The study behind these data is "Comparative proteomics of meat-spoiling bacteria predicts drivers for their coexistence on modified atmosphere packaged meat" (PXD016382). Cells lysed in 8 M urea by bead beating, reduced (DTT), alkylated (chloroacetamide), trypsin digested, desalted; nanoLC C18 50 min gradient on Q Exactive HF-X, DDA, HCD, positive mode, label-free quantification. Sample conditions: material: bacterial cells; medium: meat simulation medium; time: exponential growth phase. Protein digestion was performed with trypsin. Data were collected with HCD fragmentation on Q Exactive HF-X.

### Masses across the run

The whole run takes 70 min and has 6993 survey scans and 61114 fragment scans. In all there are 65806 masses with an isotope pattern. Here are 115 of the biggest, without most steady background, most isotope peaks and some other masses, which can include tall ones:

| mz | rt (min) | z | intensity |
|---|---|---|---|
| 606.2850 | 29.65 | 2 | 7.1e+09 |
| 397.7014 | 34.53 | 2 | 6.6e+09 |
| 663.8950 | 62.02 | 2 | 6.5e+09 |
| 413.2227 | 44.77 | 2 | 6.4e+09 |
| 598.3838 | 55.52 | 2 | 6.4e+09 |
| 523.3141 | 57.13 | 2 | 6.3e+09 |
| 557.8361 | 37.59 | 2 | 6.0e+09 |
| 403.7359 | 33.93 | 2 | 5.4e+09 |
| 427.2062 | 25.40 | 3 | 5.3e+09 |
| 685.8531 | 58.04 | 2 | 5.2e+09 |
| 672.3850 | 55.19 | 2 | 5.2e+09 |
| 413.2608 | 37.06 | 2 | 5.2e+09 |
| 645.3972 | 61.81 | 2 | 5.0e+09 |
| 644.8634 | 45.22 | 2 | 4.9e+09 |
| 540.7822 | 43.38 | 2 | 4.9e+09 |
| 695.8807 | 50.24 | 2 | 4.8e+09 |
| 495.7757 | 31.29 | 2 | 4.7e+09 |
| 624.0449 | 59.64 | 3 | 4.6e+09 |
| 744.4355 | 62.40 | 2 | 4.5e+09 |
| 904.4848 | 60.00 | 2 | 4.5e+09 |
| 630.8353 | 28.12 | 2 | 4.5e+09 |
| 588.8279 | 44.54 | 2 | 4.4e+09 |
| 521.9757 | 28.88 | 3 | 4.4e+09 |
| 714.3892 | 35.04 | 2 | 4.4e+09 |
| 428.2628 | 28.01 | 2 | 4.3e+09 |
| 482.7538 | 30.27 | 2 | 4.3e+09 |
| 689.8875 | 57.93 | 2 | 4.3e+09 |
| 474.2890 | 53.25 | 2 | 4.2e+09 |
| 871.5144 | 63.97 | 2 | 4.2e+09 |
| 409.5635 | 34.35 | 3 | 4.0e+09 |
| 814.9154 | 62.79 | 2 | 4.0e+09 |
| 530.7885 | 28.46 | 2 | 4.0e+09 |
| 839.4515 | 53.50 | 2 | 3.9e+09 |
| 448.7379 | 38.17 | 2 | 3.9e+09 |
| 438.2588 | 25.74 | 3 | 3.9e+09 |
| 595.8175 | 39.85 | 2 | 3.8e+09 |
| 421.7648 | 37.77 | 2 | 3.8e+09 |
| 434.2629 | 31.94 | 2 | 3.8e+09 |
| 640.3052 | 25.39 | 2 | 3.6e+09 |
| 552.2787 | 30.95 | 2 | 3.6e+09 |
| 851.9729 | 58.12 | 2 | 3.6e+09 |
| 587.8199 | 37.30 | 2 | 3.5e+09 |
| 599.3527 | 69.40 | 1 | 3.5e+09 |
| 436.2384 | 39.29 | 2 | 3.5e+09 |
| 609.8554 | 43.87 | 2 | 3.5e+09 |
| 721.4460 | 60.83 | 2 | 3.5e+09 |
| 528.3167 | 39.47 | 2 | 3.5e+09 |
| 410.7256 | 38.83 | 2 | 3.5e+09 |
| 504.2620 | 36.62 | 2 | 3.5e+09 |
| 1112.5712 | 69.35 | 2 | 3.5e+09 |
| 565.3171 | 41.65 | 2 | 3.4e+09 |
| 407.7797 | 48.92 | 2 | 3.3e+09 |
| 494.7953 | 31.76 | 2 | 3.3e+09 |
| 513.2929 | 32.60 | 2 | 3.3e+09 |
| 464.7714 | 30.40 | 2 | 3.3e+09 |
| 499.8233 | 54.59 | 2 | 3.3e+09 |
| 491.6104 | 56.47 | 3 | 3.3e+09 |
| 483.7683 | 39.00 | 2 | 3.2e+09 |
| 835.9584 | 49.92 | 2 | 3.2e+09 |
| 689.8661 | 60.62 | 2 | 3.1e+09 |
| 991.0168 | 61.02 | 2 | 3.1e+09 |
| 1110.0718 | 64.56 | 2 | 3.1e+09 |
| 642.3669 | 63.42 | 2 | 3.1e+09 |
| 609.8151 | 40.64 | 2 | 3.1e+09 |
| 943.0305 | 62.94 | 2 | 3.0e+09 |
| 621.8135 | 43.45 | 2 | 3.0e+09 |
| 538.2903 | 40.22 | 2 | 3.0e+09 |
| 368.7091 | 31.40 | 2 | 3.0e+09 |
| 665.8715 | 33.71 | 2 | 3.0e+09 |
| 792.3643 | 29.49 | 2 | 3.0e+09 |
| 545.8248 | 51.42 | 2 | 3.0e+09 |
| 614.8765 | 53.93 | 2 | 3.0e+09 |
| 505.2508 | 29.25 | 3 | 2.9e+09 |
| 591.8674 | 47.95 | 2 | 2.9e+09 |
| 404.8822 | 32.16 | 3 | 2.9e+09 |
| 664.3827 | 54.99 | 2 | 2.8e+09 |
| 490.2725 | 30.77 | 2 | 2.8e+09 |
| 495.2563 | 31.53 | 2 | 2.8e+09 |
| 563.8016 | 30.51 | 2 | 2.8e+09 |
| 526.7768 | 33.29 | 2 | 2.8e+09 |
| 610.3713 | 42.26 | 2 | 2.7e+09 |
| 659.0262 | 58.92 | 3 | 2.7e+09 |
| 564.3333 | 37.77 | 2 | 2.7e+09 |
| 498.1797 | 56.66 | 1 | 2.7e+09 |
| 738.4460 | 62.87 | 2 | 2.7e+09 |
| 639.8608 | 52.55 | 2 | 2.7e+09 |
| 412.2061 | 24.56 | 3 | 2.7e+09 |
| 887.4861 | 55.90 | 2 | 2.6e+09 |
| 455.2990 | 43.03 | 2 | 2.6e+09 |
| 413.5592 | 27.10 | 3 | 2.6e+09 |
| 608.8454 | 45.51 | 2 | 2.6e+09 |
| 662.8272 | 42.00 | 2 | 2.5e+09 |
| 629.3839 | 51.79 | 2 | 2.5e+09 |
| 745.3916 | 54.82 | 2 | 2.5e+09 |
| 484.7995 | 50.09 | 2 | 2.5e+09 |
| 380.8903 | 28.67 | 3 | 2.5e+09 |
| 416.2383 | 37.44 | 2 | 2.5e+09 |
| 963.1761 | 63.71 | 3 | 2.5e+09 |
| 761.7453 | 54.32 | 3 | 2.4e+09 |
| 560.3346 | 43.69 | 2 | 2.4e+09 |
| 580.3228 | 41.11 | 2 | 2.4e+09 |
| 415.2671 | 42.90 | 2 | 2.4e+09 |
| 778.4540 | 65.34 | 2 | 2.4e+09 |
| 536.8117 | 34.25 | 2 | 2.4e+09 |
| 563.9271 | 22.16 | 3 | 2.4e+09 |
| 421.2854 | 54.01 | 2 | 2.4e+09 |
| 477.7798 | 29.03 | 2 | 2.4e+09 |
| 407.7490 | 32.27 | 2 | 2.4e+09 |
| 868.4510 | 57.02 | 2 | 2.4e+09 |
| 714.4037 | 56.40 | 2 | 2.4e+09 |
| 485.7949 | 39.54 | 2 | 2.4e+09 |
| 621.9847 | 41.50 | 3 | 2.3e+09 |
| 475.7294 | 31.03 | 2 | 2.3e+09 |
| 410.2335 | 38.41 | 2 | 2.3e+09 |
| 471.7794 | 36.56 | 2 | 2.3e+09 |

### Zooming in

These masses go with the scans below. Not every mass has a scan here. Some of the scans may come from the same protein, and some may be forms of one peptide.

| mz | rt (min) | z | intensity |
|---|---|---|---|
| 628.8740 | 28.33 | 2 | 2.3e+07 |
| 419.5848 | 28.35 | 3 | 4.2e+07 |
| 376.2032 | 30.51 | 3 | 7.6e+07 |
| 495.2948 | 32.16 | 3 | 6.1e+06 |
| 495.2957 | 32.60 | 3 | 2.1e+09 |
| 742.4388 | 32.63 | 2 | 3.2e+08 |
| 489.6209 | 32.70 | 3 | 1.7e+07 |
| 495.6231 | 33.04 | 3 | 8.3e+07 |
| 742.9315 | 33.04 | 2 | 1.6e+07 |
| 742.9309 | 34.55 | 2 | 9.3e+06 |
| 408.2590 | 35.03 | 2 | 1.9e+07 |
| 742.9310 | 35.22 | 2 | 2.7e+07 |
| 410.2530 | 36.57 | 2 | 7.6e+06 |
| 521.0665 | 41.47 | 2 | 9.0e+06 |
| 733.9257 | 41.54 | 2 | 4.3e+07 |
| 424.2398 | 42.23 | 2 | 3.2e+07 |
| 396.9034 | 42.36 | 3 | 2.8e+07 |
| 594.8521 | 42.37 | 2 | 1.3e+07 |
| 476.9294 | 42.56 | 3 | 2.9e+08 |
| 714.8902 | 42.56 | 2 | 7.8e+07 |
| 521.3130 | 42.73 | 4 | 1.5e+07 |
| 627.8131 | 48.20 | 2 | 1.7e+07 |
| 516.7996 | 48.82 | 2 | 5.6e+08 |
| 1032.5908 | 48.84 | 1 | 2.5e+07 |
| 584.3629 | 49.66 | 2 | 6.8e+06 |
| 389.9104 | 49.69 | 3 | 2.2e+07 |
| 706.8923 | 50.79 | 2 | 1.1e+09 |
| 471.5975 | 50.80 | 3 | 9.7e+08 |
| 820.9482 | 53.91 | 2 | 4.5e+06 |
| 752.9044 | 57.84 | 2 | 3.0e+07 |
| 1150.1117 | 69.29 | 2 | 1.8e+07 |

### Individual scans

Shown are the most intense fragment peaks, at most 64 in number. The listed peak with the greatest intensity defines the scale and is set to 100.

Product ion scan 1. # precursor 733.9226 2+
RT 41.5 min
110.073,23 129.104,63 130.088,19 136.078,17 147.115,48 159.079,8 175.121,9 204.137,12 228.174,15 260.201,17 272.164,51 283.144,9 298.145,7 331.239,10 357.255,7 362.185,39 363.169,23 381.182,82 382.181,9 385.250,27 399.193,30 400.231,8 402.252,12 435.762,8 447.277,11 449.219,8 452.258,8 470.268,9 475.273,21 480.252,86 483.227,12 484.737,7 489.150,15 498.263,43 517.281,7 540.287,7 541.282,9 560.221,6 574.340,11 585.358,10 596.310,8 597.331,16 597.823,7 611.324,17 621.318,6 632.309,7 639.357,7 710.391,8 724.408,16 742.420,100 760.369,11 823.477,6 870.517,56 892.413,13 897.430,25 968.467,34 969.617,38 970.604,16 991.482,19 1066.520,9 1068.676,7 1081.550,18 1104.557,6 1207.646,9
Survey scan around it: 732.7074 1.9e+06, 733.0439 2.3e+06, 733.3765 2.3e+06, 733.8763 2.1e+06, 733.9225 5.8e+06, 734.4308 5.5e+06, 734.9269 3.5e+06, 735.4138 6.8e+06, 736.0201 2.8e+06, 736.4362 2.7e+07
Possible identities:
1) LN[Ammonia-loss]STVVKPANEAIK (70%)
From: Large ribosomal subunit protein uL30 (rpmD, A0A2R7ZU34), if the peptide is right
Ions assigned: 147.115 = y1+, 260.201 = y2+, 331.239 = y3+, 742.420 = y7+, 870.517 = y8+, 435.762 = y8++, 585.358 = y11++, 298.145 = b3+, 399.193 = b4+, 498.263 = b5+, 597.331 = b6+, 1207.646 = b12+, 129.104 = y1-H2O+, 130.088 = y1-NH3+, 724.408 = y7-H2O+, 381.182 = b4-H2O+, 480.252 = b5-H2O+, 470.268 = a5+, 228.174 = VK internal, 283.144 = PAN internal, 483.227 = PANEA internal, 596.310 = PANEAI internal

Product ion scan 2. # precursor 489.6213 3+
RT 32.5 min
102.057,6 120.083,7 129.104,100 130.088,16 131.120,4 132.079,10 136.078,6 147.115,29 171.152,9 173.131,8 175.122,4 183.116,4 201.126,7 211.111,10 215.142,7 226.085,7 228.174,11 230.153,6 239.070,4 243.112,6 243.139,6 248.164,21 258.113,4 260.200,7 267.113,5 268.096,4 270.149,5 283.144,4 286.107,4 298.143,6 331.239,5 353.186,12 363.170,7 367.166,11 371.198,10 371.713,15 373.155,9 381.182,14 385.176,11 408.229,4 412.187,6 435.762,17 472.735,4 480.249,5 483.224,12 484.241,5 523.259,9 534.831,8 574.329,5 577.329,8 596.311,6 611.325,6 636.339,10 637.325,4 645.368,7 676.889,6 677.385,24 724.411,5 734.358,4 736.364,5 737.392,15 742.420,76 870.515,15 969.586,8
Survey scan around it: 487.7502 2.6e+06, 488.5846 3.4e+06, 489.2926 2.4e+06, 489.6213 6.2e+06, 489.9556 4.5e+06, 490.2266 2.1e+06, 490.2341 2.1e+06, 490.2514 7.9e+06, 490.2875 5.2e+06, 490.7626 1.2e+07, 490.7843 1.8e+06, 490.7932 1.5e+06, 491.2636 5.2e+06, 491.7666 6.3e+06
Possible identities:
1) LN[Ammonia-loss]STVVKPANEAIK (75%)
From: Large ribosomal subunit protein uL30 (rpmD, A0A2R7ZU34), if the peptide is right
Ions assigned: 147.115 = y1+, 260.200 = y2+, 331.239 = y3+, 574.329 = y5+, 645.368 = y6+, 742.420 = y7+, 371.713 = y7++, 870.515 = y8+, 435.762 = y8++, 969.586 = y9+, 534.831 = y10++, 677.385 = y13++, 211.111 = b2+, 298.143 = b3+, 129.104 = y1-H2O+, 130.088 = y1-NH3+, 724.411 = y7-H2O+, 381.182 = b4-H2O+, 480.249 = b5-H2O+, 183.116 = a2+, 270.149 = a3+, 173.131 = TV-CO internal, 201.126 = TV internal, 228.174 = VK internal, 268.096 = N[Ammonia-loss]ST-H2O internal, 283.144 = PAN internal, 286.107 = N[Ammonia-loss]ST internal, 385.176 = N[Ammonia-loss]STV internal, 412.187 = PANE internal, 483.224 = PANEA internal, 596.311 = PANEAI internal, 102.057 = Imm-E

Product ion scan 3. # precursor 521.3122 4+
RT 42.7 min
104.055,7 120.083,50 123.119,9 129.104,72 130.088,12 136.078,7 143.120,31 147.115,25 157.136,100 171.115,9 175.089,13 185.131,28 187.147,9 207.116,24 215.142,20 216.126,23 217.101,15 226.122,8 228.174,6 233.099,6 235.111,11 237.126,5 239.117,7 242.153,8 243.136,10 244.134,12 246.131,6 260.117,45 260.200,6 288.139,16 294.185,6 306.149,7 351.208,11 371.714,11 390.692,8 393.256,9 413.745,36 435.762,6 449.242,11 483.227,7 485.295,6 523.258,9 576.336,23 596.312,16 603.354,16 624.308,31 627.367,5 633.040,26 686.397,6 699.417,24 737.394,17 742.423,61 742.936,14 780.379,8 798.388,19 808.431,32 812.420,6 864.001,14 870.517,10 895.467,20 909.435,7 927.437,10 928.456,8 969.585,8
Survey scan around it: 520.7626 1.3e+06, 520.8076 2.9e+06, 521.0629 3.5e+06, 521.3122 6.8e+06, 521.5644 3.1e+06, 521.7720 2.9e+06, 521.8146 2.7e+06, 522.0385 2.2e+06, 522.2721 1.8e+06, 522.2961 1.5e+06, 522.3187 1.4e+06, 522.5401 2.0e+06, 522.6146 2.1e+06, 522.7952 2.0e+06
Possible identities:
1) ALGLNKLN[Deamidated]STVVKPANEAIK at M+1 (85%)
2) ALGLN[Deamidated]KLNSTVVKPANEAIK at M+1 (5%)
From: Large ribosomal subunit protein uL30 (rpmD, A0A2R7ZU34)
Ions assigned, assuming the first: 147.115 = y1+, 260.200 = y2+, 742.423 = y7+, 371.714 = y7++, 870.517 = y8+, 435.762 = y8++, 969.585 = y9+, 485.295 = y9++, 742.936 = y14++, 864.001 = y16++, 576.336 = y16+++, 633.040 = y18+++, 185.131 = b2+, 242.153 = b3+, 129.104 = y1-H2O+, 130.088 = y1-NH3+, 157.136 = a2+, 483.227 = PANEA internal, 596.312 = PANEAI internal

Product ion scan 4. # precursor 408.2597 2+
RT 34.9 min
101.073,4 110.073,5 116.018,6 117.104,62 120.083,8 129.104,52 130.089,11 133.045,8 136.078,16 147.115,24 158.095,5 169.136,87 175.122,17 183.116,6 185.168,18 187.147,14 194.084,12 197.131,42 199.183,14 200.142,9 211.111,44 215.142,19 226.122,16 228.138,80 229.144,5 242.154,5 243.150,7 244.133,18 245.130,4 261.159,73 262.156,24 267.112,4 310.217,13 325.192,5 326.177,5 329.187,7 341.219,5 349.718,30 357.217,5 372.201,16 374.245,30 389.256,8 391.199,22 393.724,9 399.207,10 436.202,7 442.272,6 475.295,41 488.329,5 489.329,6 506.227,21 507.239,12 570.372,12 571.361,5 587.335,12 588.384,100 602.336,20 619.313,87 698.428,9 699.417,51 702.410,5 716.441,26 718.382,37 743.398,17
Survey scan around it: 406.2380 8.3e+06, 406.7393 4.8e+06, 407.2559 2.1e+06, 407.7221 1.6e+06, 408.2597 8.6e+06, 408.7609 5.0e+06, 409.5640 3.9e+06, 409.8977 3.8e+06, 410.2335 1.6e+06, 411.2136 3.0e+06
Possible identities:
1) VQLTINK (98%)
From: DNA translocase FtsK (CKN69_01815, A0A7Z8D0D3)
Ions assigned: 147.115 = y1+, 261.159 = y2+, 374.245 = y3+, 475.295 = y4+, 588.384 = y5+, 716.441 = y6+, 228.138 = b2+, 341.219 = b3+, 442.272 = b4+, 129.104 = y1-H2O+, 130.089 = y1-NH3+, 243.150 = y2-H2O+, 244.133 = y2-NH3+, 357.217 = y3-NH3+, 229.144 = y4-H2O++, 570.372 = y5-H2O+, 698.428 = y6-H2O+, 699.417 = y6-NH3+, 349.718 = y6-H2O++, 211.111 = b2-NH3+, 200.142 = a2+, 329.187 = TIN internal, 101.073 = Imm-Q

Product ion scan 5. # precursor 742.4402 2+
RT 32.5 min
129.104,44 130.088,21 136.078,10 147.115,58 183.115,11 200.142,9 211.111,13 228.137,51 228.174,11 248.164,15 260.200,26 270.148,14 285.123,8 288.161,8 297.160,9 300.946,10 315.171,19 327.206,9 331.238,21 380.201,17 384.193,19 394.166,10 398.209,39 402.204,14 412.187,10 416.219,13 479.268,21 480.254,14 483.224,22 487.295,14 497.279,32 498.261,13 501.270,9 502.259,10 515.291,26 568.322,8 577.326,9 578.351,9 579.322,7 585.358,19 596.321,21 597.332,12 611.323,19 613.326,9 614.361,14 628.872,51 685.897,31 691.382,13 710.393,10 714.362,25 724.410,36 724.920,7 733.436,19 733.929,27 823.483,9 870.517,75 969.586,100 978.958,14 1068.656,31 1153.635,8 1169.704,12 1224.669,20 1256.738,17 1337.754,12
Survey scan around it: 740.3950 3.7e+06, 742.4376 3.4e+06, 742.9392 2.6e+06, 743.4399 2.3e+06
Possible identities:
1) LNSTVVKPANEAIK (99%)
From: Large ribosomal subunit protein uL30 (rpmD, A0A2R7ZU34)
Ions assigned: 147.115 = y1+, 260.200 = y2+, 331.238 = y3+, 870.517 = y8+, 969.586 = y9+, 1068.656 = y10+, 1169.704 = y11+, 585.358 = y11++, 1256.738 = y12+, 628.872 = y12++, 685.897 = y13++, 228.137 = b2+, 315.171 = b3+, 416.219 = b4+, 515.291 = b5+, 614.361 = b6+, 1153.635 = b11+, 577.326 = b11++, 1224.669 = b12+, 1337.754 = b13+, 129.104 = y1-H2O+, 130.088 = y1-NH3+, 724.410 = y7-H2O+, 211.111 = b2-NH3+, 297.160 = b3-H2O+, 398.209 = b4-H2O+, 497.279 = b5-H2O+, 498.261 = b5-NH3+, 597.332 = b6-NH3+, 568.322 = b11-H2O++, 200.142 = a2+, 487.295 = a5+, 733.436 = precursor-H2O++, 733.929 = precursor-NH3++, 228.174 = VK internal, 270.148 = STV-H2O internal, 288.161 = STV internal, 402.204 = NSTV internal, 412.187 = PANE internal, 483.224 = PANEA internal

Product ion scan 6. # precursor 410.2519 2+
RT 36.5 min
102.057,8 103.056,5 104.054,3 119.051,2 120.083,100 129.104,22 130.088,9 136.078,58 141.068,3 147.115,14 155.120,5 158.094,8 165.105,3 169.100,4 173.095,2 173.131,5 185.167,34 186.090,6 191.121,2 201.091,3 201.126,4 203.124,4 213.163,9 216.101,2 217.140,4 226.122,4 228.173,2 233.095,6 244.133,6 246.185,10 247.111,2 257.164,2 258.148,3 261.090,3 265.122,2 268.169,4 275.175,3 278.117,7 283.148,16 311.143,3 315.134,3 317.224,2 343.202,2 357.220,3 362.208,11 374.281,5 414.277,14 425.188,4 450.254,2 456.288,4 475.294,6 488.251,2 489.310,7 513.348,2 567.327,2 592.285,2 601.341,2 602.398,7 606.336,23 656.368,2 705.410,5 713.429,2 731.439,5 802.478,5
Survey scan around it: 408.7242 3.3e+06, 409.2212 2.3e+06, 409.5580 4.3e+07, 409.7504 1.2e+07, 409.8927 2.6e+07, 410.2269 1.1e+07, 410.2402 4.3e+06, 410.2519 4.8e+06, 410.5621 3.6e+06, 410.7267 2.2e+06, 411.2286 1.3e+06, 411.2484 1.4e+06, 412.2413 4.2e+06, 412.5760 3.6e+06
Possible identities:
1) LVMLSQK at M+1 (99%)
From: DNA translocase FtsK (CKN69_01815, A0A7Z8D0D3)
Ions assigned: 147.115 = y1+, 275.175 = y2+, 362.208 = y3+, 475.294 = y4+, 606.336 = y5+, 705.410 = y6+, 213.163 = b2+, 129.104 = y1-H2O+, 130.088 = y1-NH3+, 257.164 = y2-H2O+, 258.148 = y2-NH3+, 185.167 = a2+, 104.054 = Imm-M

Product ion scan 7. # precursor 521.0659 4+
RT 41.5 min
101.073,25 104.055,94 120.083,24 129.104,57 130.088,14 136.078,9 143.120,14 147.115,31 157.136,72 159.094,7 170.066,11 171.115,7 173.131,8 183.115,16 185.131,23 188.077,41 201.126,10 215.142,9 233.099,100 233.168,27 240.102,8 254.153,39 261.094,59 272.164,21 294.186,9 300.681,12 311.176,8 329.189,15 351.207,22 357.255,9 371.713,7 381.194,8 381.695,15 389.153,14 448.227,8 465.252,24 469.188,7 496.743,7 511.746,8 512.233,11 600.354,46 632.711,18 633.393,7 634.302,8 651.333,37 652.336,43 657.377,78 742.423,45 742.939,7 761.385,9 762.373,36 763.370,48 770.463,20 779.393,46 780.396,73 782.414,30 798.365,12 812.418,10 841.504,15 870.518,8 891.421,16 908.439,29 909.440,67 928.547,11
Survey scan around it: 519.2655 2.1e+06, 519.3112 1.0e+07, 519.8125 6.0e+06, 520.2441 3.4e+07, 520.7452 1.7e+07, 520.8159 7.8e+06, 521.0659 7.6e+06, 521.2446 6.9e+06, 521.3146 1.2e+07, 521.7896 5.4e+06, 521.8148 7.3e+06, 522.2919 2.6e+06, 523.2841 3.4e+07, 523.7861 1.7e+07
Possible identities:
1) ALGLNKLNSTVVKPANEAIK at M+1 (55%)
From: Large ribosomal subunit protein uL30 (rpmD, A0A2R7ZU34), if the peptide is right
Ions assigned: 147.115 = y1+, 742.423 = y7+, 371.713 = y7++, 870.518 = y8+, 632.711 = y18+++, 185.131 = b2+, 129.104 = y1-H2O+, 130.088 = y1-NH3+, 157.136 = a2+

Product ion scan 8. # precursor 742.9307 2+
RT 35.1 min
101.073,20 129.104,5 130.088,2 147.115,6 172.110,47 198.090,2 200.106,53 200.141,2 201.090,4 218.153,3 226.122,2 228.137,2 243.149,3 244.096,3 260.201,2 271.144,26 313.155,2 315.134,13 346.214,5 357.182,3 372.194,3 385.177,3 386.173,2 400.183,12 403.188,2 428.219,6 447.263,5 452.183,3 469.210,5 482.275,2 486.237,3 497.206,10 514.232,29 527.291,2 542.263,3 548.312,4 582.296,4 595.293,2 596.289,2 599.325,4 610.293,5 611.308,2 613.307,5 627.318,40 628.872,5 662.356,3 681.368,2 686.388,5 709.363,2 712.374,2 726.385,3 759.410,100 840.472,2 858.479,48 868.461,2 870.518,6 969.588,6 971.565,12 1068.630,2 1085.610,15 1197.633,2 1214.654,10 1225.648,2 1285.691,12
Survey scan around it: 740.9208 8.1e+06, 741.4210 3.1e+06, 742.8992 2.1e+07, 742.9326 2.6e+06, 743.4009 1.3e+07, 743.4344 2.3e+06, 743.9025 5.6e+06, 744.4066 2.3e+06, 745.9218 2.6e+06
Compared with scan 5, the neutral mass is about 0.98 Da heavier. Shared peaks include that scan's y1+, y2+, y8+, y9+ and y12++. Moved by the same mass, divided by the ion's charge: that scan's b12+ to 1225.648, y13++ to 686.388.
Possible identities:
1) LN[Deamidated]STVVKPANEAIK (75%)
From: Large ribosomal subunit protein uL30 (rpmD, A0A2R7ZU34), if the peptide is right
Ions assigned: 147.115 = y1+, 260.201 = y2+, 870.518 = y8+, 969.588 = y9+, 628.872 = y12++, 686.388 = y13++, 1225.648 = b12+, 129.104 = y1-H2O+, 130.088 = y1-NH3+, 447.263 = b9-H2O++

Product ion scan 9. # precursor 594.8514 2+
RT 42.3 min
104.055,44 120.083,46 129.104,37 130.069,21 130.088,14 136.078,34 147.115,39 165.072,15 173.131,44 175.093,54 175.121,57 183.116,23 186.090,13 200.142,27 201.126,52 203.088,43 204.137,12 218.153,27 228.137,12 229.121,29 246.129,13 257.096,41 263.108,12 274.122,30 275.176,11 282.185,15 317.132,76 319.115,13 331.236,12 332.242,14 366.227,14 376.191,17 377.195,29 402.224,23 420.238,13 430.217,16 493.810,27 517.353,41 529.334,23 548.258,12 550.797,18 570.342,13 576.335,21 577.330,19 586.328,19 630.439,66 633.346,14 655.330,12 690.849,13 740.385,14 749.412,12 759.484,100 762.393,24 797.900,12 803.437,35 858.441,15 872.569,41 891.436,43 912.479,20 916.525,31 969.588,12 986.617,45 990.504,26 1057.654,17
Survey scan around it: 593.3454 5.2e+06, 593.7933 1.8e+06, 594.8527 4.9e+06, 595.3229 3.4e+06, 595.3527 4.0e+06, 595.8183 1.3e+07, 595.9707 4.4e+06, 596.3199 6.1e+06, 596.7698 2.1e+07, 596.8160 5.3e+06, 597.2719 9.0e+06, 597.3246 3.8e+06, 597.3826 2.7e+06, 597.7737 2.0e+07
Possible identities:
1) MANLEITLKR (99%)
From: Large ribosomal subunit protein uL30 (rpmD, A0A2R7ZU34)
Ions assigned: 175.121 = y1+, 517.353 = y4+, 630.439 = y5+, 759.484 = y6+, 872.569 = y7+, 986.617 = y8+, 493.810 = y8++, 1057.654 = y9+, 529.334 = y9++, 203.088 = b2+, 317.132 = b3+, 430.217 = b4+, 969.588 = y8-NH3+, 175.093 = a2+, 402.224 = a4+, 104.055 = Imm-M
Probable second peptide in the scan: VTVEEVNAAMK [z=2] - 147.115 = y1+, 201.126 = b2+, 633.346 = y6+, 762.393 = y7+, 891.436 = y8+, 990.504 = y9+

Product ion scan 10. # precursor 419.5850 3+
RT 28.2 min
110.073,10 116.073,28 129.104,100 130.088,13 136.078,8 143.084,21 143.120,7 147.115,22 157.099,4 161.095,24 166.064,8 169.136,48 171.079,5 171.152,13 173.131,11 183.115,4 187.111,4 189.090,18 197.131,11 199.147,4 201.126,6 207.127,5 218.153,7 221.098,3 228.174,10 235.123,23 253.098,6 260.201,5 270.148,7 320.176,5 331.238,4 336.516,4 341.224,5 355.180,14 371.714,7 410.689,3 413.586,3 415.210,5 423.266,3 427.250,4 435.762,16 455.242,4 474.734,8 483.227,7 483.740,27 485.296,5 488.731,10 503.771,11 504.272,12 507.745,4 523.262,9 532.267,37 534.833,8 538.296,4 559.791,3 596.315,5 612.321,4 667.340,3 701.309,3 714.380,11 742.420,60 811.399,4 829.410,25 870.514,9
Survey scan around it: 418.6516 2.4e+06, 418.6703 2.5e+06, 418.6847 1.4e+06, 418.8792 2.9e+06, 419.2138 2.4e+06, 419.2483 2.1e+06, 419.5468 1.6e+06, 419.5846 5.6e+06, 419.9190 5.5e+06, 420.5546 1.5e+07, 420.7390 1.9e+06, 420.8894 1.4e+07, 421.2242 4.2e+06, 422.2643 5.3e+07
Against scan 5, this peptide measures about 227.13 Da lighter. Recurring here: scan 5's y1+, y2+, y3+ and y8+. Shifted by that mass: scan 5's b4+ to 189.090 (b2+ here).
Possible identities:
1) STVVKPANEAIK (99%)
From: Large ribosomal subunit protein uL30 (rpmD, A0A2R7ZU34)
Ions assigned: 147.115 = y1+, 260.201 = y2+, 331.238 = y3+, 742.420 = y7+, 371.714 = y7++, 870.514 = y8+, 435.762 = y8++, 485.296 = y9++, 534.833 = y10++, 189.090 = b2+, 129.104 = y1-H2O+, 130.088 = y1-NH3+, 427.250 = y8-NH3++, 171.079 = b2-H2O+, 270.148 = b3-H2O+, 455.242 = b9-NH3++, 161.095 = a2+, 483.227 = PANEA internal, 596.315 = PANEAI internal

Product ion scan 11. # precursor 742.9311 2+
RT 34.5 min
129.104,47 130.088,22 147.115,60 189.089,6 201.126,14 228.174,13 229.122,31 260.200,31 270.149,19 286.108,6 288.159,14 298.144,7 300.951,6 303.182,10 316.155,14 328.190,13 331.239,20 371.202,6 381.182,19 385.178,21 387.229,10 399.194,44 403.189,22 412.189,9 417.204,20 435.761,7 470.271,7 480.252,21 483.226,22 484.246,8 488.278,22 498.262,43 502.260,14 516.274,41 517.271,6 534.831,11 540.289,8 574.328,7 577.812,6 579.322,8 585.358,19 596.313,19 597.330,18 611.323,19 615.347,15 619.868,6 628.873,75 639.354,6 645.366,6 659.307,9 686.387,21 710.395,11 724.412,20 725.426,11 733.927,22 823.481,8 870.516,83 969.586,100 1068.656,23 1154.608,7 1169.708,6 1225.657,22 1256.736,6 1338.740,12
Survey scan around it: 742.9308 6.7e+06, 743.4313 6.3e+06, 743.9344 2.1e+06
Against scan 5, this peptide measures about 0.98 Da heavier. Recurring here: that scan's y3+, y8+, y9+, y10+, y11+, y11++, y12+ and y12++. Shifted by that mass: that scan's b2+ to 229.122, b3+ to 316.155, b4+ to 417.204, b5+ to 516.274, b6+ to 615.347.
Possible identities:
1) LN[Deamidated]STVVKPANEAIK (99%)
From: Large ribosomal subunit protein uL30 (rpmD, A0A2R7ZU34)
Ions assigned: 147.115 = y1+, 260.200 = y2+, 331.239 = y3+, 574.328 = y5+, 645.366 = y6+, 870.516 = y8+, 435.761 = y8++, 969.586 = y9+, 1068.656 = y10+, 534.831 = y10++, 1169.708 = y11+, 585.358 = y11++, 1256.736 = y12+, 628.873 = y12++, 686.387 = y13++, 229.122 = b2+, 316.155 = b3+, 417.204 = b4+, 516.274 = b5+, 615.347 = b6+, 577.812 = b11++, 1225.657 = b12+, 1338.740 = b13+, 129.104 = y1-H2O+, 130.088 = y1-NH3+, 724.412 = y7-H2O+, 619.868 = y12-H2O++, 298.144 = b3-H2O+, 399.194 = b4-H2O+, 498.262 = b5-H2O+, 597.330 = b6-H2O+, 725.426 = b7-H2O+, 201.126 = a2+, 288.159 = a3+, 488.278 = a5+, 733.927 = precursor-H2O++, 189.089 = ST internal, 228.174 = VK internal, 387.229 = STVV internal, 403.189 = N[Deamidated]STV internal, 412.189 = PANE internal, 483.226 = PANEA internal, 596.313 = PANEAI internal

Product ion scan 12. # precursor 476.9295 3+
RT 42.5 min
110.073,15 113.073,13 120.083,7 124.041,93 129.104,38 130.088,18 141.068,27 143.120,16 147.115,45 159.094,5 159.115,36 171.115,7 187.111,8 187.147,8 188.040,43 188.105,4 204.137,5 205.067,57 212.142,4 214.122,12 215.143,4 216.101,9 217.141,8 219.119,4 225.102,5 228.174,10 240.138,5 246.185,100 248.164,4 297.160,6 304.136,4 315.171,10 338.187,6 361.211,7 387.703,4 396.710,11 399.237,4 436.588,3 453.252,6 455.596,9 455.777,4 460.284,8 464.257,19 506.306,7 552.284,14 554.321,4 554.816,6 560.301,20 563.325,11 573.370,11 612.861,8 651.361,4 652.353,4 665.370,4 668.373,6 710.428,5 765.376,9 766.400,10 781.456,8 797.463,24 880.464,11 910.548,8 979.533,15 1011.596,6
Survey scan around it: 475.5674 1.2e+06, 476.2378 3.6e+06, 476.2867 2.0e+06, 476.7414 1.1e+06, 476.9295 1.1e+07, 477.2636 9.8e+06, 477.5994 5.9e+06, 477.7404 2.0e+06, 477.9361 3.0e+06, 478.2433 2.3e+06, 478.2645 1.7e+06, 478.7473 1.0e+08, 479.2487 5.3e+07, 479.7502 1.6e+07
Possible identities:
1) GM[Oxidation]VNTISHLVDVK (99%)
From: Large ribosomal subunit protein uL30 (rpmD, A0A2R7ZU34)
Ions assigned: 147.115 = y1+, 246.185 = y2+, 361.211 = y3+, 460.284 = y4+, 573.370 = y5+, 710.428 = y6+, 797.463 = y7+, 399.237 = y7++, 910.548 = y8+, 455.777 = y8++, 1011.596 = y9+, 506.306 = y9++, 563.325 = y10++, 612.861 = y11++, 205.067 = b2+, 304.136 = b3+, 129.104 = y1-H2O+, 130.088 = y1-NH3+, 228.174 = y2-H2O+, 554.321 = y10-H2O++, 554.816 = y10-NH3++, 141.068 = b2-CH4SO+, 240.138 = b3-CH4SO+, 455.596 = precursor-CH4SO+++, 297.160 = VNT-H2O internal, 315.171 = VNT internal, 338.187 = ISH internal, 110.073 = Imm-H

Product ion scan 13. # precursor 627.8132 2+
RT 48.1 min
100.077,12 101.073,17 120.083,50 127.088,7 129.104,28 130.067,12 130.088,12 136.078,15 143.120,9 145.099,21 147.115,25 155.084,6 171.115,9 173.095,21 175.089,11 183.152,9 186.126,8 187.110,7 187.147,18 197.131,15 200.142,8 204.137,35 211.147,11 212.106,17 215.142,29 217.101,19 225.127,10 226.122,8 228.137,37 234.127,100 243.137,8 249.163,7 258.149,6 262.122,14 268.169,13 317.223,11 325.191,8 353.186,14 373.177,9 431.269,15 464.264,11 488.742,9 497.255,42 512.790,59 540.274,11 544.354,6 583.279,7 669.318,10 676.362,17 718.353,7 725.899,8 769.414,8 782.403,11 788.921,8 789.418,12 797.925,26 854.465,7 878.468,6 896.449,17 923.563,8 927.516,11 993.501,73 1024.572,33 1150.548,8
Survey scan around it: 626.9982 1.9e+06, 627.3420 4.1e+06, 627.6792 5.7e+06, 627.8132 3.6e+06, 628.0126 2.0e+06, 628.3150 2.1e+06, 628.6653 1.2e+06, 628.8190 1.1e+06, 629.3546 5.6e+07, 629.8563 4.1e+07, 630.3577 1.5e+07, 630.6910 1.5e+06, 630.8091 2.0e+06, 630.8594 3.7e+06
Possible identities:
1) NFPNLEEYTK (99%)
From: DNA translocase FtsK (CKN69_01815, A0A7Z8D0D3)
Ions assigned: 147.115 = y1+, 540.274 = y4+, 669.318 = y5+, 782.403 = y6+, 896.449 = y7+, 993.501 = y8+, 497.255 = y8++, 262.122 = b2+, 129.104 = y1-H2O+, 130.088 = y1-NH3+, 488.742 = y8-NH3++, 234.127 = a2+, 325.191 = PNL internal, 583.279 = PNLEE internal, 120.083 = Imm-F, 136.078 = Imm-Y

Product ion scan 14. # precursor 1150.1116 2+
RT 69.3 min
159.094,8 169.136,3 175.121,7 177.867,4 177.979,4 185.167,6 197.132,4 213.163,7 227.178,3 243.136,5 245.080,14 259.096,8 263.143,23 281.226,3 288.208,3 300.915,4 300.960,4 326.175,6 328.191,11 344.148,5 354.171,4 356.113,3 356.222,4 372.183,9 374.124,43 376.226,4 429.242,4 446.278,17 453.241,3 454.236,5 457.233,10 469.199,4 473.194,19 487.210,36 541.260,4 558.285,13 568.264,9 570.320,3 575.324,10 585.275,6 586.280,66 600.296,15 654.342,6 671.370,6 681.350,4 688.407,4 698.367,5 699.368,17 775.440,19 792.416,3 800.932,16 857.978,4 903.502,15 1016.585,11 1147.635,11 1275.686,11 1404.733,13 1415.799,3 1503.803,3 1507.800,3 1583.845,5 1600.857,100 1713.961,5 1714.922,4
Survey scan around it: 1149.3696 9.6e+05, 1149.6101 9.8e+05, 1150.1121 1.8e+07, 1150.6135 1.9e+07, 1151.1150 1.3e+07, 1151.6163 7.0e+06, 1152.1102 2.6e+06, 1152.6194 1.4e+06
Possible identities:
1) IVDEEIPVEQMIQSLEGTIR (99%)
From: DNA translocase FtsK (CKN69_01815, A0A7Z8D0D3)
Ions assigned: 175.121 = y1+, 288.208 = y2+, 446.278 = y4+, 575.324 = y5+, 688.407 = y6+, 775.440 = y7+, 903.502 = y8+, 1016.585 = y9+, 1147.635 = y10+, 1275.686 = y11+, 1404.733 = y12+, 1503.803 = y13+, 1600.857 = y14+, 800.932 = y14++, 213.163 = b2+, 328.191 = b3+, 457.233 = b4+, 586.280 = b5+, 699.368 = b6+, 792.416 = y14-NH3++, 568.264 = b5-H2O+, 681.350 = b6-H2O+, 185.167 = a2+, 429.242 = a4+, 558.285 = a5+, 671.370 = a6+, 169.136 = PV-CO internal, 197.132 = PV internal, 243.136 = EI internal, 245.080 = DE internal, 259.096 = EE internal, 326.175 = PVE internal, 344.148 = VDE internal, 354.171 = EEI-H2O internal, 356.113 = DEE-H2O internal, 372.183 = EEI internal, 374.124 = DEE internal, 454.236 = PVEQ internal, 473.194 = VDEE internal, 487.210 = DEEI internal, 585.275 = PVEQM internal, 698.367 = PVEQMI internal

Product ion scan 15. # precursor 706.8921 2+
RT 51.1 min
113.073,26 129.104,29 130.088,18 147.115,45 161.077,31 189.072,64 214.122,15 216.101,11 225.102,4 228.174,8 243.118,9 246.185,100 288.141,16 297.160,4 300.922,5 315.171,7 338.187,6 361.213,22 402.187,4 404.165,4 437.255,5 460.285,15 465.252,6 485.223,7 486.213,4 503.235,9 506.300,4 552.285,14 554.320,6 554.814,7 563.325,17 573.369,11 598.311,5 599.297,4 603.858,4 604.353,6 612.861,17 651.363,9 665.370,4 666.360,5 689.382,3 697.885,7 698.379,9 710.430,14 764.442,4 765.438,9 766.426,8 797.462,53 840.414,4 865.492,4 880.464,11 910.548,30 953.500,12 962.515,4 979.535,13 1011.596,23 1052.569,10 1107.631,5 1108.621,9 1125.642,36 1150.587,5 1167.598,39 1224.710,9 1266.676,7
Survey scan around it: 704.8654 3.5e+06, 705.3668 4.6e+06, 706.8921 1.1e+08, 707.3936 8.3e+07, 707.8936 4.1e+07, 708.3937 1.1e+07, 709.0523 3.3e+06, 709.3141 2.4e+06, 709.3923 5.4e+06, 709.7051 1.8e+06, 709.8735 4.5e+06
Against scan 12, this peptide measures about 16.00 Da lighter. The peaks in common include that scan's y5+, y6+, y7+, y8+, y9+, y9++, y10++ and y11++. Moved by the same mass: that scan's b2+ to 189.072, b3+ to 288.141.
Possible identities:
1) GMVNTISHLVDVK (99%)
From: Large ribosomal subunit protein uL30 (rpmD, A0A2R7ZU34)
Ions assigned: 147.115 = y1+, 246.185 = y2+, 361.213 = y3+, 460.285 = y4+, 573.369 = y5+, 710.430 = y6+, 797.462 = y7+, 910.548 = y8+, 1011.596 = y9+, 506.300 = y9++, 1125.642 = y10+, 563.325 = y10++, 1224.710 = y11+, 612.861 = y11++, 189.072 = b2+, 288.141 = b3+, 402.187 = b4+, 503.235 = b5+, 840.414 = b8+, 953.500 = b9+, 1052.569 = b10+, 1167.598 = b11+, 1266.676 = b12+, 129.104 = y1-H2O+, 130.088 = y1-NH3+, 228.174 = y2-H2O+, 1107.631 = y10-H2O+, 1108.621 = y10-NH3+, 554.320 = y10-H2O++, 554.814 = y10-NH3++, 603.858 = y11-H2O++, 485.223 = b5-H2O+, 486.213 = b5-NH3+, 598.311 = b6-H2O+, 599.297 = b6-NH3+, 161.077 = a2+, 697.885 = precursor-H2O++, 698.379 = precursor-NH3++, 214.122 = VN internal, 216.101 = NT internal, 225.102 = SH internal, 297.160 = VNT-H2O internal, 315.171 = VNT internal, 338.187 = ISH internal, 437.255 = SHLV internal, 465.252 = HLVD internal

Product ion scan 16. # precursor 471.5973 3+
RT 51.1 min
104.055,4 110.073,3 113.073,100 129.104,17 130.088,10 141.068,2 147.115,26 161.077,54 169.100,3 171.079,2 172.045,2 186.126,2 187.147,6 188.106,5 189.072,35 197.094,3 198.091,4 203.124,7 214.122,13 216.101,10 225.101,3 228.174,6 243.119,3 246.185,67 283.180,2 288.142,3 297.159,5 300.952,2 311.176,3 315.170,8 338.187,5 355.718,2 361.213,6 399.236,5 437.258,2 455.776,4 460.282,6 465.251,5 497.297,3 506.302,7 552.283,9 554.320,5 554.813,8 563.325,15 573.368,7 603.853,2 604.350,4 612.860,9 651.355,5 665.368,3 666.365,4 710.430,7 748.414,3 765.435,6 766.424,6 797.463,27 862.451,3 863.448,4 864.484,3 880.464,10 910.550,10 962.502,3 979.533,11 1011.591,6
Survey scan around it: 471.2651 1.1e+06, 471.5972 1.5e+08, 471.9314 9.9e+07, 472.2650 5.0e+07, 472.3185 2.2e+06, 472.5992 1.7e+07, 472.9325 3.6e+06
Same neutral mass as scan 15, at another charge and at about the same time. Recurring here: that scan's y5+, y6+, y7+, y8+, y9+, y9++, y10++ and y11++.
Possible identities:
1) GMVNTISHLVDVK (99%)
From: Large ribosomal subunit protein uL30 (rpmD, A0A2R7ZU34)
Ions assigned: 147.115 = y1+, 246.185 = y2+, 361.213 = y3+, 460.282 = y4+, 573.368 = y5+, 710.430 = y6+, 355.718 = y6++, 797.463 = y7+, 399.236 = y7++, 910.550 = y8+, 455.776 = y8++, 1011.591 = y9+, 506.302 = y9++, 563.325 = y10++, 612.860 = y11++, 189.072 = b2+, 288.142 = b3+, 129.104 = y1-H2O+, 130.088 = y1-NH3+, 228.174 = y2-H2O+, 497.297 = y9-H2O++, 554.320 = y10-H2O++, 554.813 = y10-NH3++, 603.853 = y11-H2O++, 604.350 = y11-NH3++, 161.077 = a2+, 186.126 = VN-CO internal, 188.106 = NT-CO internal, 198.091 = NT-H2O internal, 214.122 = VN internal, 216.101 = NT internal, 225.101 = SH internal, 297.159 = VNT-H2O internal, 315.170 = VNT internal, 338.187 = ISH internal, 437.258 = SHLV internal, 465.251 = HLVD internal, 104.055 = Imm-M, 110.073 = Imm-H

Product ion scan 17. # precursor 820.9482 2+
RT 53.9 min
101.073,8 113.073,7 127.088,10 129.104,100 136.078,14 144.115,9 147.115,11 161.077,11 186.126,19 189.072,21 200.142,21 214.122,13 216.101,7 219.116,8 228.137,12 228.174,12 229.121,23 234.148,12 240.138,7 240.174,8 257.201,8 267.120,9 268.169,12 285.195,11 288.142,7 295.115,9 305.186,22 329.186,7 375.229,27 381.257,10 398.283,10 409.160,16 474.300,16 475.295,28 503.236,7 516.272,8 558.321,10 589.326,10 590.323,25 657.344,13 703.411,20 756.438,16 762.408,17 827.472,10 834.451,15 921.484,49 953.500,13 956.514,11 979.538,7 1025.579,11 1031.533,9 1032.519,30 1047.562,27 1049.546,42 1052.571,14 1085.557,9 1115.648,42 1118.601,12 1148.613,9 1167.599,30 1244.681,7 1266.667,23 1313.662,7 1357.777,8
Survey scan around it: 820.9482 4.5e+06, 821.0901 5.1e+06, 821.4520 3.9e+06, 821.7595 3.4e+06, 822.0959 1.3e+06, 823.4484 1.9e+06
Against scan 16, the neutral mass is about 228.11 Da heavier. The peaks in common include that scan's b2+ and b3+. Moved by the same mass: scan 16's y1+ to 375.229 (y3+ here), y2+ to 474.300 (y4+ here), y3+ to 589.326 (y5+ here), y7+ to 1025.579 (y9+ here).
Possible identities:
1) GMVNTISHLVDVKEV (99%)
From: Large ribosomal subunit protein uL30 (rpmD, A0A2R7ZU34)
Ions assigned: 375.229 = y3+, 474.300 = y4+, 589.326 = y5+, 1025.579 = y9+, 189.072 = b2+, 288.142 = b3+, 503.236 = b5+, 953.500 = b9+, 1052.571 = b10+, 1167.599 = b11+, 1266.667 = b12+, 762.408 = b14++, 229.121 = y2-H2O+, 161.077 = a2+, 329.186 = NTI internal
Probable second peptide in the scan: AKVETQVAEENNVQSMIDGLASK [z=3] - 147.115 = y1+, 200.142 = b2+, 234.148 = y2+, 305.186 = y3+, 475.295 = y5+, 590.323 = y6+, 703.411 = y7+, 756.438 = b7+, 827.472 = b8+, 834.451 = y8+, 921.484 = y9+, 956.514 = b9+, 1049.546 = y10+, 1085.557 = b10+, 1148.613 = y11+

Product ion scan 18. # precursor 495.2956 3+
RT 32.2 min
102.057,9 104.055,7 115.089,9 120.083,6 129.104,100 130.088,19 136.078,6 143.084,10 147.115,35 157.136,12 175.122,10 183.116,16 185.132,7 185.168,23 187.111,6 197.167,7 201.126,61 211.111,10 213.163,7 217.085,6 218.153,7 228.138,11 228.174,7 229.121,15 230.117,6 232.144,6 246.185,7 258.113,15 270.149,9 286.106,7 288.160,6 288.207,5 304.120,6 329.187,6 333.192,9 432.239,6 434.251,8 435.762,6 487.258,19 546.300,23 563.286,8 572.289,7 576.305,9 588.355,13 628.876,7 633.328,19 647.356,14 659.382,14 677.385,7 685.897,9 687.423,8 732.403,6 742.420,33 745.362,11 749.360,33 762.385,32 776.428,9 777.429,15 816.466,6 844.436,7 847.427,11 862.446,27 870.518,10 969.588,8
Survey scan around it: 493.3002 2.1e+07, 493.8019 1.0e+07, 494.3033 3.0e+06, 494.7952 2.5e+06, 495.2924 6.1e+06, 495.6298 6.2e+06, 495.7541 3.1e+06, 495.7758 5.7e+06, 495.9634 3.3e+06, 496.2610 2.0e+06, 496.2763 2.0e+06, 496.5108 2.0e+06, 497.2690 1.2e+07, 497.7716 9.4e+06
The same neutral mass as scan 5, in a different charge state and at about the same time. The peaks in common include that scan's b2+, y1+, y8+, y9+, y12++ and y13++.
Possible identities:
1) LNSTVVKPANEAIK (90%)
From: Large ribosomal subunit protein uL30 (rpmD, A0A2R7ZU34)
Ions assigned: 147.115 = y1+, 742.420 = y7+, 870.518 = y8+, 435.762 = y8++, 969.588 = y9+, 628.876 = y12++, 685.897 = y13++, 228.138 = b2+, 129.104 = y1-H2O+, 130.088 = y1-NH3+, 677.385 = y13-NH3++, 211.111 = b2-NH3+, 102.057 = Imm-E

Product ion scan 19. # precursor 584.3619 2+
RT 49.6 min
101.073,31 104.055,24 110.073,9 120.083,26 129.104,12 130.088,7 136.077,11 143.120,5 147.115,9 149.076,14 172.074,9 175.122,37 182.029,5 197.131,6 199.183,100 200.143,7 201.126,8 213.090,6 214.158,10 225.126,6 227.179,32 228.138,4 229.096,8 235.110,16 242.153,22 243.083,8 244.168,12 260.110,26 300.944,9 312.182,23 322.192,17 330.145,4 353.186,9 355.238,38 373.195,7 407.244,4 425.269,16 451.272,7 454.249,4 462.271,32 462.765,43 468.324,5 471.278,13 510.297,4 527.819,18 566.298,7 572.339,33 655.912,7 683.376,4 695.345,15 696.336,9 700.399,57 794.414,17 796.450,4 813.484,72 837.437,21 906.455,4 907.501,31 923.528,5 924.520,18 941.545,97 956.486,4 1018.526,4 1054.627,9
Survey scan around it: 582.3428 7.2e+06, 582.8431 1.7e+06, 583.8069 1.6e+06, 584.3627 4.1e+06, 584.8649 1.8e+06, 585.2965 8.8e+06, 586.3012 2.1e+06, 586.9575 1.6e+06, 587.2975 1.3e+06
Possible identities:
1) IIQLQFLHR (99%)
From: DNA translocase FtsK (CKN69_01815, A0A7Z8D0D3)
Ions assigned: 175.122 = y1+, 312.182 = y2+, 425.269 = y3+, 572.339 = y4+, 700.399 = y5+, 813.484 = y6+, 407.244 = y6++, 941.545 = y7+, 471.278 = y7++, 1054.627 = y8+, 527.819 = y8++, 227.179 = b2+, 355.238 = b3+, 468.324 = b4+, 683.376 = y5-NH3+, 924.520 = y7-NH3+, 462.765 = y7-NH3++, 199.183 = a2+, 214.158 = IQ-CO internal, 242.153 = IQ internal, 101.073 = Imm-Q, 110.073 = Imm-H, 120.083 = Imm-F

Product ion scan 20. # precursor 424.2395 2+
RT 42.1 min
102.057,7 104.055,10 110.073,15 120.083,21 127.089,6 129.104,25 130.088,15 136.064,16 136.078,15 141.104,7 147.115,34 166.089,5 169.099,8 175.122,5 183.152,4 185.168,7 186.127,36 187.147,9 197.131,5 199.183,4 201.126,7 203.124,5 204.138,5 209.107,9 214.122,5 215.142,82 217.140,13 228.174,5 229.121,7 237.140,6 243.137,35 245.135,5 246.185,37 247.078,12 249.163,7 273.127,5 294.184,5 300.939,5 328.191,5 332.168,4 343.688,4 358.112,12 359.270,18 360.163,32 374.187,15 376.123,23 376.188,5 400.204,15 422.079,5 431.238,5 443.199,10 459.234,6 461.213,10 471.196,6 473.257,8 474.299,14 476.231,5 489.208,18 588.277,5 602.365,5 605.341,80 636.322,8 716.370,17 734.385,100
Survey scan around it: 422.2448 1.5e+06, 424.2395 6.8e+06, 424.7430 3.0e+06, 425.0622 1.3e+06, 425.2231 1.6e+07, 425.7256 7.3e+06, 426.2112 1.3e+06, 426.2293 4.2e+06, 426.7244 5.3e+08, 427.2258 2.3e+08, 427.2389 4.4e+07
Possible identities:
1) IEMDIVK (99%)
From: DNA translocase FtsK (CKN69_01815, A0A7Z8D0D3)
Ions assigned: 147.115 = y1+, 246.185 = y2+, 359.270 = y3+, 474.299 = y4+, 605.341 = y5+, 734.385 = y6+, 243.137 = b2+, 489.208 = b4+, 129.104 = y1-H2O+, 130.088 = y1-NH3+, 228.174 = y2-H2O+, 716.370 = y6-H2O+, 471.196 = b4-H2O+, 215.142 = a2+, 461.213 = a4+, 201.126 = DI-CO internal, 229.121 = DI internal, 247.078 = MD internal, 328.191 = DIV internal, 358.112 = EMD-H2O internal, 360.163 = MDI internal, 376.123 = EMD internal, 459.234 = MDIV internal, 102.057 = Imm-E, 104.055 = Imm-M

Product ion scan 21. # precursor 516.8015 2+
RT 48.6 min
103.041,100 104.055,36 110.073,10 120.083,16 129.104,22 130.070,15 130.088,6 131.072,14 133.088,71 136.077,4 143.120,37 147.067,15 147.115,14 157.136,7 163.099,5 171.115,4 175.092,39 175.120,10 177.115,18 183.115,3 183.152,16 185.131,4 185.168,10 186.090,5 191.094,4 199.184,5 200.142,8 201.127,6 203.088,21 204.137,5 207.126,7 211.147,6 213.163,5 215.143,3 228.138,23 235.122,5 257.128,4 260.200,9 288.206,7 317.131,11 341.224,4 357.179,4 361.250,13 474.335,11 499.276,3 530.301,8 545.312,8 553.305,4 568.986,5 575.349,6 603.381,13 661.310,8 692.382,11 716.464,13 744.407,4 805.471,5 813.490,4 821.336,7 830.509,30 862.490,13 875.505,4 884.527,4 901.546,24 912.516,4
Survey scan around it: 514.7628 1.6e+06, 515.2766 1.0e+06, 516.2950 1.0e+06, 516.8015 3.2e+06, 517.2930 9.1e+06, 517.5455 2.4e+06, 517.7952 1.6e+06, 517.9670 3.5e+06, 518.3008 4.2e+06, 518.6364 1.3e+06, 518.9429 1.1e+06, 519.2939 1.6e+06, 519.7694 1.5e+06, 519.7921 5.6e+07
Relative to scan 9, the neutral mass is about 156.10 Da lighter. The peaks in common include scan 9's b2+ and b3+. Shifted by that mass: scan 9's y4+ to 361.250 (y3+ here), y5+ to 474.335 (y4+ here), y6+ to 603.381 (y5+ here), y7+ to 716.464 (y6+ here), y8+ to 830.509 (y7+ here).
Possible identities:
1) MANLEITLK (99%)
From: Large ribosomal subunit protein uL30 (rpmD, A0A2R7ZU34)
Ions assigned: 147.115 = y1+, 260.200 = y2+, 361.250 = y3+, 474.335 = y4+, 603.381 = y5+, 716.464 = y6+, 830.509 = y7+, 901.546 = y8+, 203.088 = b2+, 317.131 = b3+, 129.104 = y1-H2O+, 130.088 = y1-NH3+, 813.490 = y7-NH3+, 884.527 = y8-NH3+, 175.092 = a2+, 357.179 = NLE internal, 104.055 = Imm-M

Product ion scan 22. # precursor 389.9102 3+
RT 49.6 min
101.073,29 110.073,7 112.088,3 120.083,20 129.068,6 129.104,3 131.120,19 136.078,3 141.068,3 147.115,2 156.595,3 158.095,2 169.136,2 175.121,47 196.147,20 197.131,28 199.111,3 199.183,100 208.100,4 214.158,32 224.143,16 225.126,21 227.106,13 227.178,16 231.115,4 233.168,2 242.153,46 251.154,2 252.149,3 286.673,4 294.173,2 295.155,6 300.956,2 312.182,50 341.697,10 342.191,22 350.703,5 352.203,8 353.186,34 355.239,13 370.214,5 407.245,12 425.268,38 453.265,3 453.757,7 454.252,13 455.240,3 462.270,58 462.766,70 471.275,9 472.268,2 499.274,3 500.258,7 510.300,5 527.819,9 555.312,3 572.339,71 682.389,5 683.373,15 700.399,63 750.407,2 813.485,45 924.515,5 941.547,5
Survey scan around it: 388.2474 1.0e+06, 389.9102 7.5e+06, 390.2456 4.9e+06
Same neutral mass as scan 19, at another charge and at about the same time. The peaks in common include scan 19's y3+, y4+, y5+, y6+, y6++, y7+, y7++ and y8++.
Possible identities:
1) IIQLQFLHR (99%)
From: DNA translocase FtsK (CKN69_01815, A0A7Z8D0D3)
Ions assigned: 175.121 = y1+, 312.182 = y2+, 156.595 = y2++, 425.268 = y3+, 572.339 = y4+, 286.673 = y4++, 700.399 = y5+, 350.703 = y5++, 813.485 = y6+, 407.245 = y6++, 941.547 = y7+, 471.275 = y7++, 527.819 = y8++, 227.178 = b2+, 355.239 = b3+, 158.095 = y1-NH3+, 294.173 = y2-H2O+, 295.155 = y2-NH3+, 555.312 = y4-NH3+, 683.373 = y5-NH3+, 342.191 = y5-NH3++, 924.515 = y7-NH3+, 462.766 = y7-NH3++, 199.183 = a2+, 214.158 = IQ-CO internal, 242.153 = IQ internal, 251.154 = LH internal, 370.214 = QLQ internal, 101.073 = Imm-Q, 110.073 = Imm-H, 112.088 = Imm-R-NH3, 120.083 = Imm-F

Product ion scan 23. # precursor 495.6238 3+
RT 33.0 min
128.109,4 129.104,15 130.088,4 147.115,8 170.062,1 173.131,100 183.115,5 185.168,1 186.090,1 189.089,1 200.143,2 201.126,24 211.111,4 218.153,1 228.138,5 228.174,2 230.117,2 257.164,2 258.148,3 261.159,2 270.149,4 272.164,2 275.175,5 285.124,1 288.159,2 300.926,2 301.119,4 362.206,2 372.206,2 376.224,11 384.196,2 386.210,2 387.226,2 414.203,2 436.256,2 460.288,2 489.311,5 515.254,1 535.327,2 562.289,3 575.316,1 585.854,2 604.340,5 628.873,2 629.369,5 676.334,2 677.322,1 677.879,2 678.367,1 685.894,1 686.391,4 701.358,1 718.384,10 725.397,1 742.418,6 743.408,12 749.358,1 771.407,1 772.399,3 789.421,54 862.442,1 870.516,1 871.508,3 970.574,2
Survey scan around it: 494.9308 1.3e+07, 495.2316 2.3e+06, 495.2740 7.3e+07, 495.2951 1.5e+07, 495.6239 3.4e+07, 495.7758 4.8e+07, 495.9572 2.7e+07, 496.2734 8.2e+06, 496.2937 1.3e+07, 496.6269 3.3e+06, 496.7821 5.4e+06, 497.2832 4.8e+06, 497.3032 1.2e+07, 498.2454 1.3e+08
Relative to scan 5, the neutral mass is about 0.98 Da heavier. The peaks in common include scan 5's b2+ and y1+. Moved by the same mass, divided by the ion's charge: scan 5's y8+ to 871.508, y9+ to 970.574, y11++ to 585.854, y12++ to 629.369, y13++ to 686.391.
Possible identities:
1) LNSTVVKPAN[Deamidated]EAIK (85%)
From: Large ribosomal subunit protein uL30 (rpmD, A0A2R7ZU34)
Ions assigned: 147.115 = y1+, 460.288 = y4+, 575.316 = y5+, 288.159 = y5++, 743.408 = y7+, 372.206 = y7++, 871.508 = y8+, 436.256 = y8++, 970.574 = y9+, 535.327 = y10++, 585.854 = y11++, 629.369 = y12++, 686.391 = y13++, 228.138 = b2+, 129.104 = y1-H2O+, 130.088 = y1-NH3+, 725.397 = y7-H2O+, 677.879 = y13-NH3++, 211.111 = b2-NH3+, 200.143 = a2+

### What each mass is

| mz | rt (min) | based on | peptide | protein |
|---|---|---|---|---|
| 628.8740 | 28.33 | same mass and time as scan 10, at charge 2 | STVVKPANEAIK | rpmD |
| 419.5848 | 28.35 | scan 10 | STVVKPANEAIK | rpmD |
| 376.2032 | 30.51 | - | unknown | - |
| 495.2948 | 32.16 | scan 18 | LNSTVVKPANEAIK | rpmD |
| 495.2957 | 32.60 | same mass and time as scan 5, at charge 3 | LNSTVVKPANEAIK | rpmD |
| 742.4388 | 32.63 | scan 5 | LNSTVVKPANEAIK | rpmD |
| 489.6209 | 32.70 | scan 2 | LN[Ammonia-loss]STVVKPANEAIK (uncertain) | rpmD, if the peptide is right |
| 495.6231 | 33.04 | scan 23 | LNSTVVKPAN[Deamidated]EAIK | rpmD |
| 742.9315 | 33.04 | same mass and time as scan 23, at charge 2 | LNSTVVKPAN[Deamidated]EAIK | rpmD |
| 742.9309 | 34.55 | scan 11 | LN[Deamidated]STVVKPANEAIK | rpmD |
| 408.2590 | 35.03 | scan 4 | VQLTINK | DNA translocase FtsK (A0A7Z8D0D3) |
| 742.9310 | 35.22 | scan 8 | LN[Deamidated]STVVKPANEAIK (uncertain) | rpmD, if the peptide is right |
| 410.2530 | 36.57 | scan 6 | LVMLSQK at M+1 | DNA translocase FtsK (A0A7Z8D0D3) |
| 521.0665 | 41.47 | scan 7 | ALGLNKLNSTVVKPANEAIK at M+1 (uncertain) | rpmD, if the peptide is right |
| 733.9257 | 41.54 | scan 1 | LN[Ammonia-loss]STVVKPANEAIK (uncertain) | rpmD, if the peptide is right |
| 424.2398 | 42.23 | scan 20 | IEMDIVK | DNA translocase FtsK (A0A7Z8D0D3) |
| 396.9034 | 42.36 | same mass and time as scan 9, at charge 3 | MANLEITLKR | rpmD |
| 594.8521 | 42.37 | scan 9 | MANLEITLKR | rpmD |
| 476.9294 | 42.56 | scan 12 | GM[Oxidation]VNTISHLVDVK | rpmD |
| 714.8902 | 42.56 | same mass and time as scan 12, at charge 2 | GM[Oxidation]VNTISHLVDVK | rpmD |
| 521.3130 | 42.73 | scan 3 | ALGLNKLN[Deamidated]STVVKPANEAIK at M+1 | rpmD |
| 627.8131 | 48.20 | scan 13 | NFPNLEEYTK | DNA translocase FtsK (A0A7Z8D0D3) |
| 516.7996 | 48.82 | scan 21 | MANLEITLK | rpmD |
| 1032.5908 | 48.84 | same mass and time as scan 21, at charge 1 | MANLEITLK | rpmD |
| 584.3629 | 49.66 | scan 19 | IIQLQFLHR | DNA translocase FtsK (A0A7Z8D0D3) |
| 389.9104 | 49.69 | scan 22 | IIQLQFLHR | DNA translocase FtsK (A0A7Z8D0D3) |
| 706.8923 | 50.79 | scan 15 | GMVNTISHLVDVK | rpmD |
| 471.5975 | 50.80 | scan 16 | GMVNTISHLVDVK | rpmD |
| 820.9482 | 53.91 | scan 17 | GMVNTISHLVDVKEV | rpmD |
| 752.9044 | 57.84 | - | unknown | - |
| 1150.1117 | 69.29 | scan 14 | IVDEEIPVEQMIQSLEGTIR | DNA translocase FtsK (A0A7Z8D0D3) |

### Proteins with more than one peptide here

- Scans 3, 5, 9, 10, 11, 12, 15, 16, 17, 18, 21 and 23: 7 peptides of Large ribosomal subunit protein uL30 (rpmD, A0A2R7ZU34). These scans cover residues 1-10 and 25-59 of its 59 residues. Scans 1, 2, 7 and 8 may belong here too.
- Scans 4, 6, 13, 14, 19, 20 and 22: 6 peptides of DNA translocase FtsK (CKN69_01815, A0A7Z8D0D3). These scans cover residues 703-711, 761-780, 788-794, 834-843, 847-853 and 884-890 of its 890 residues.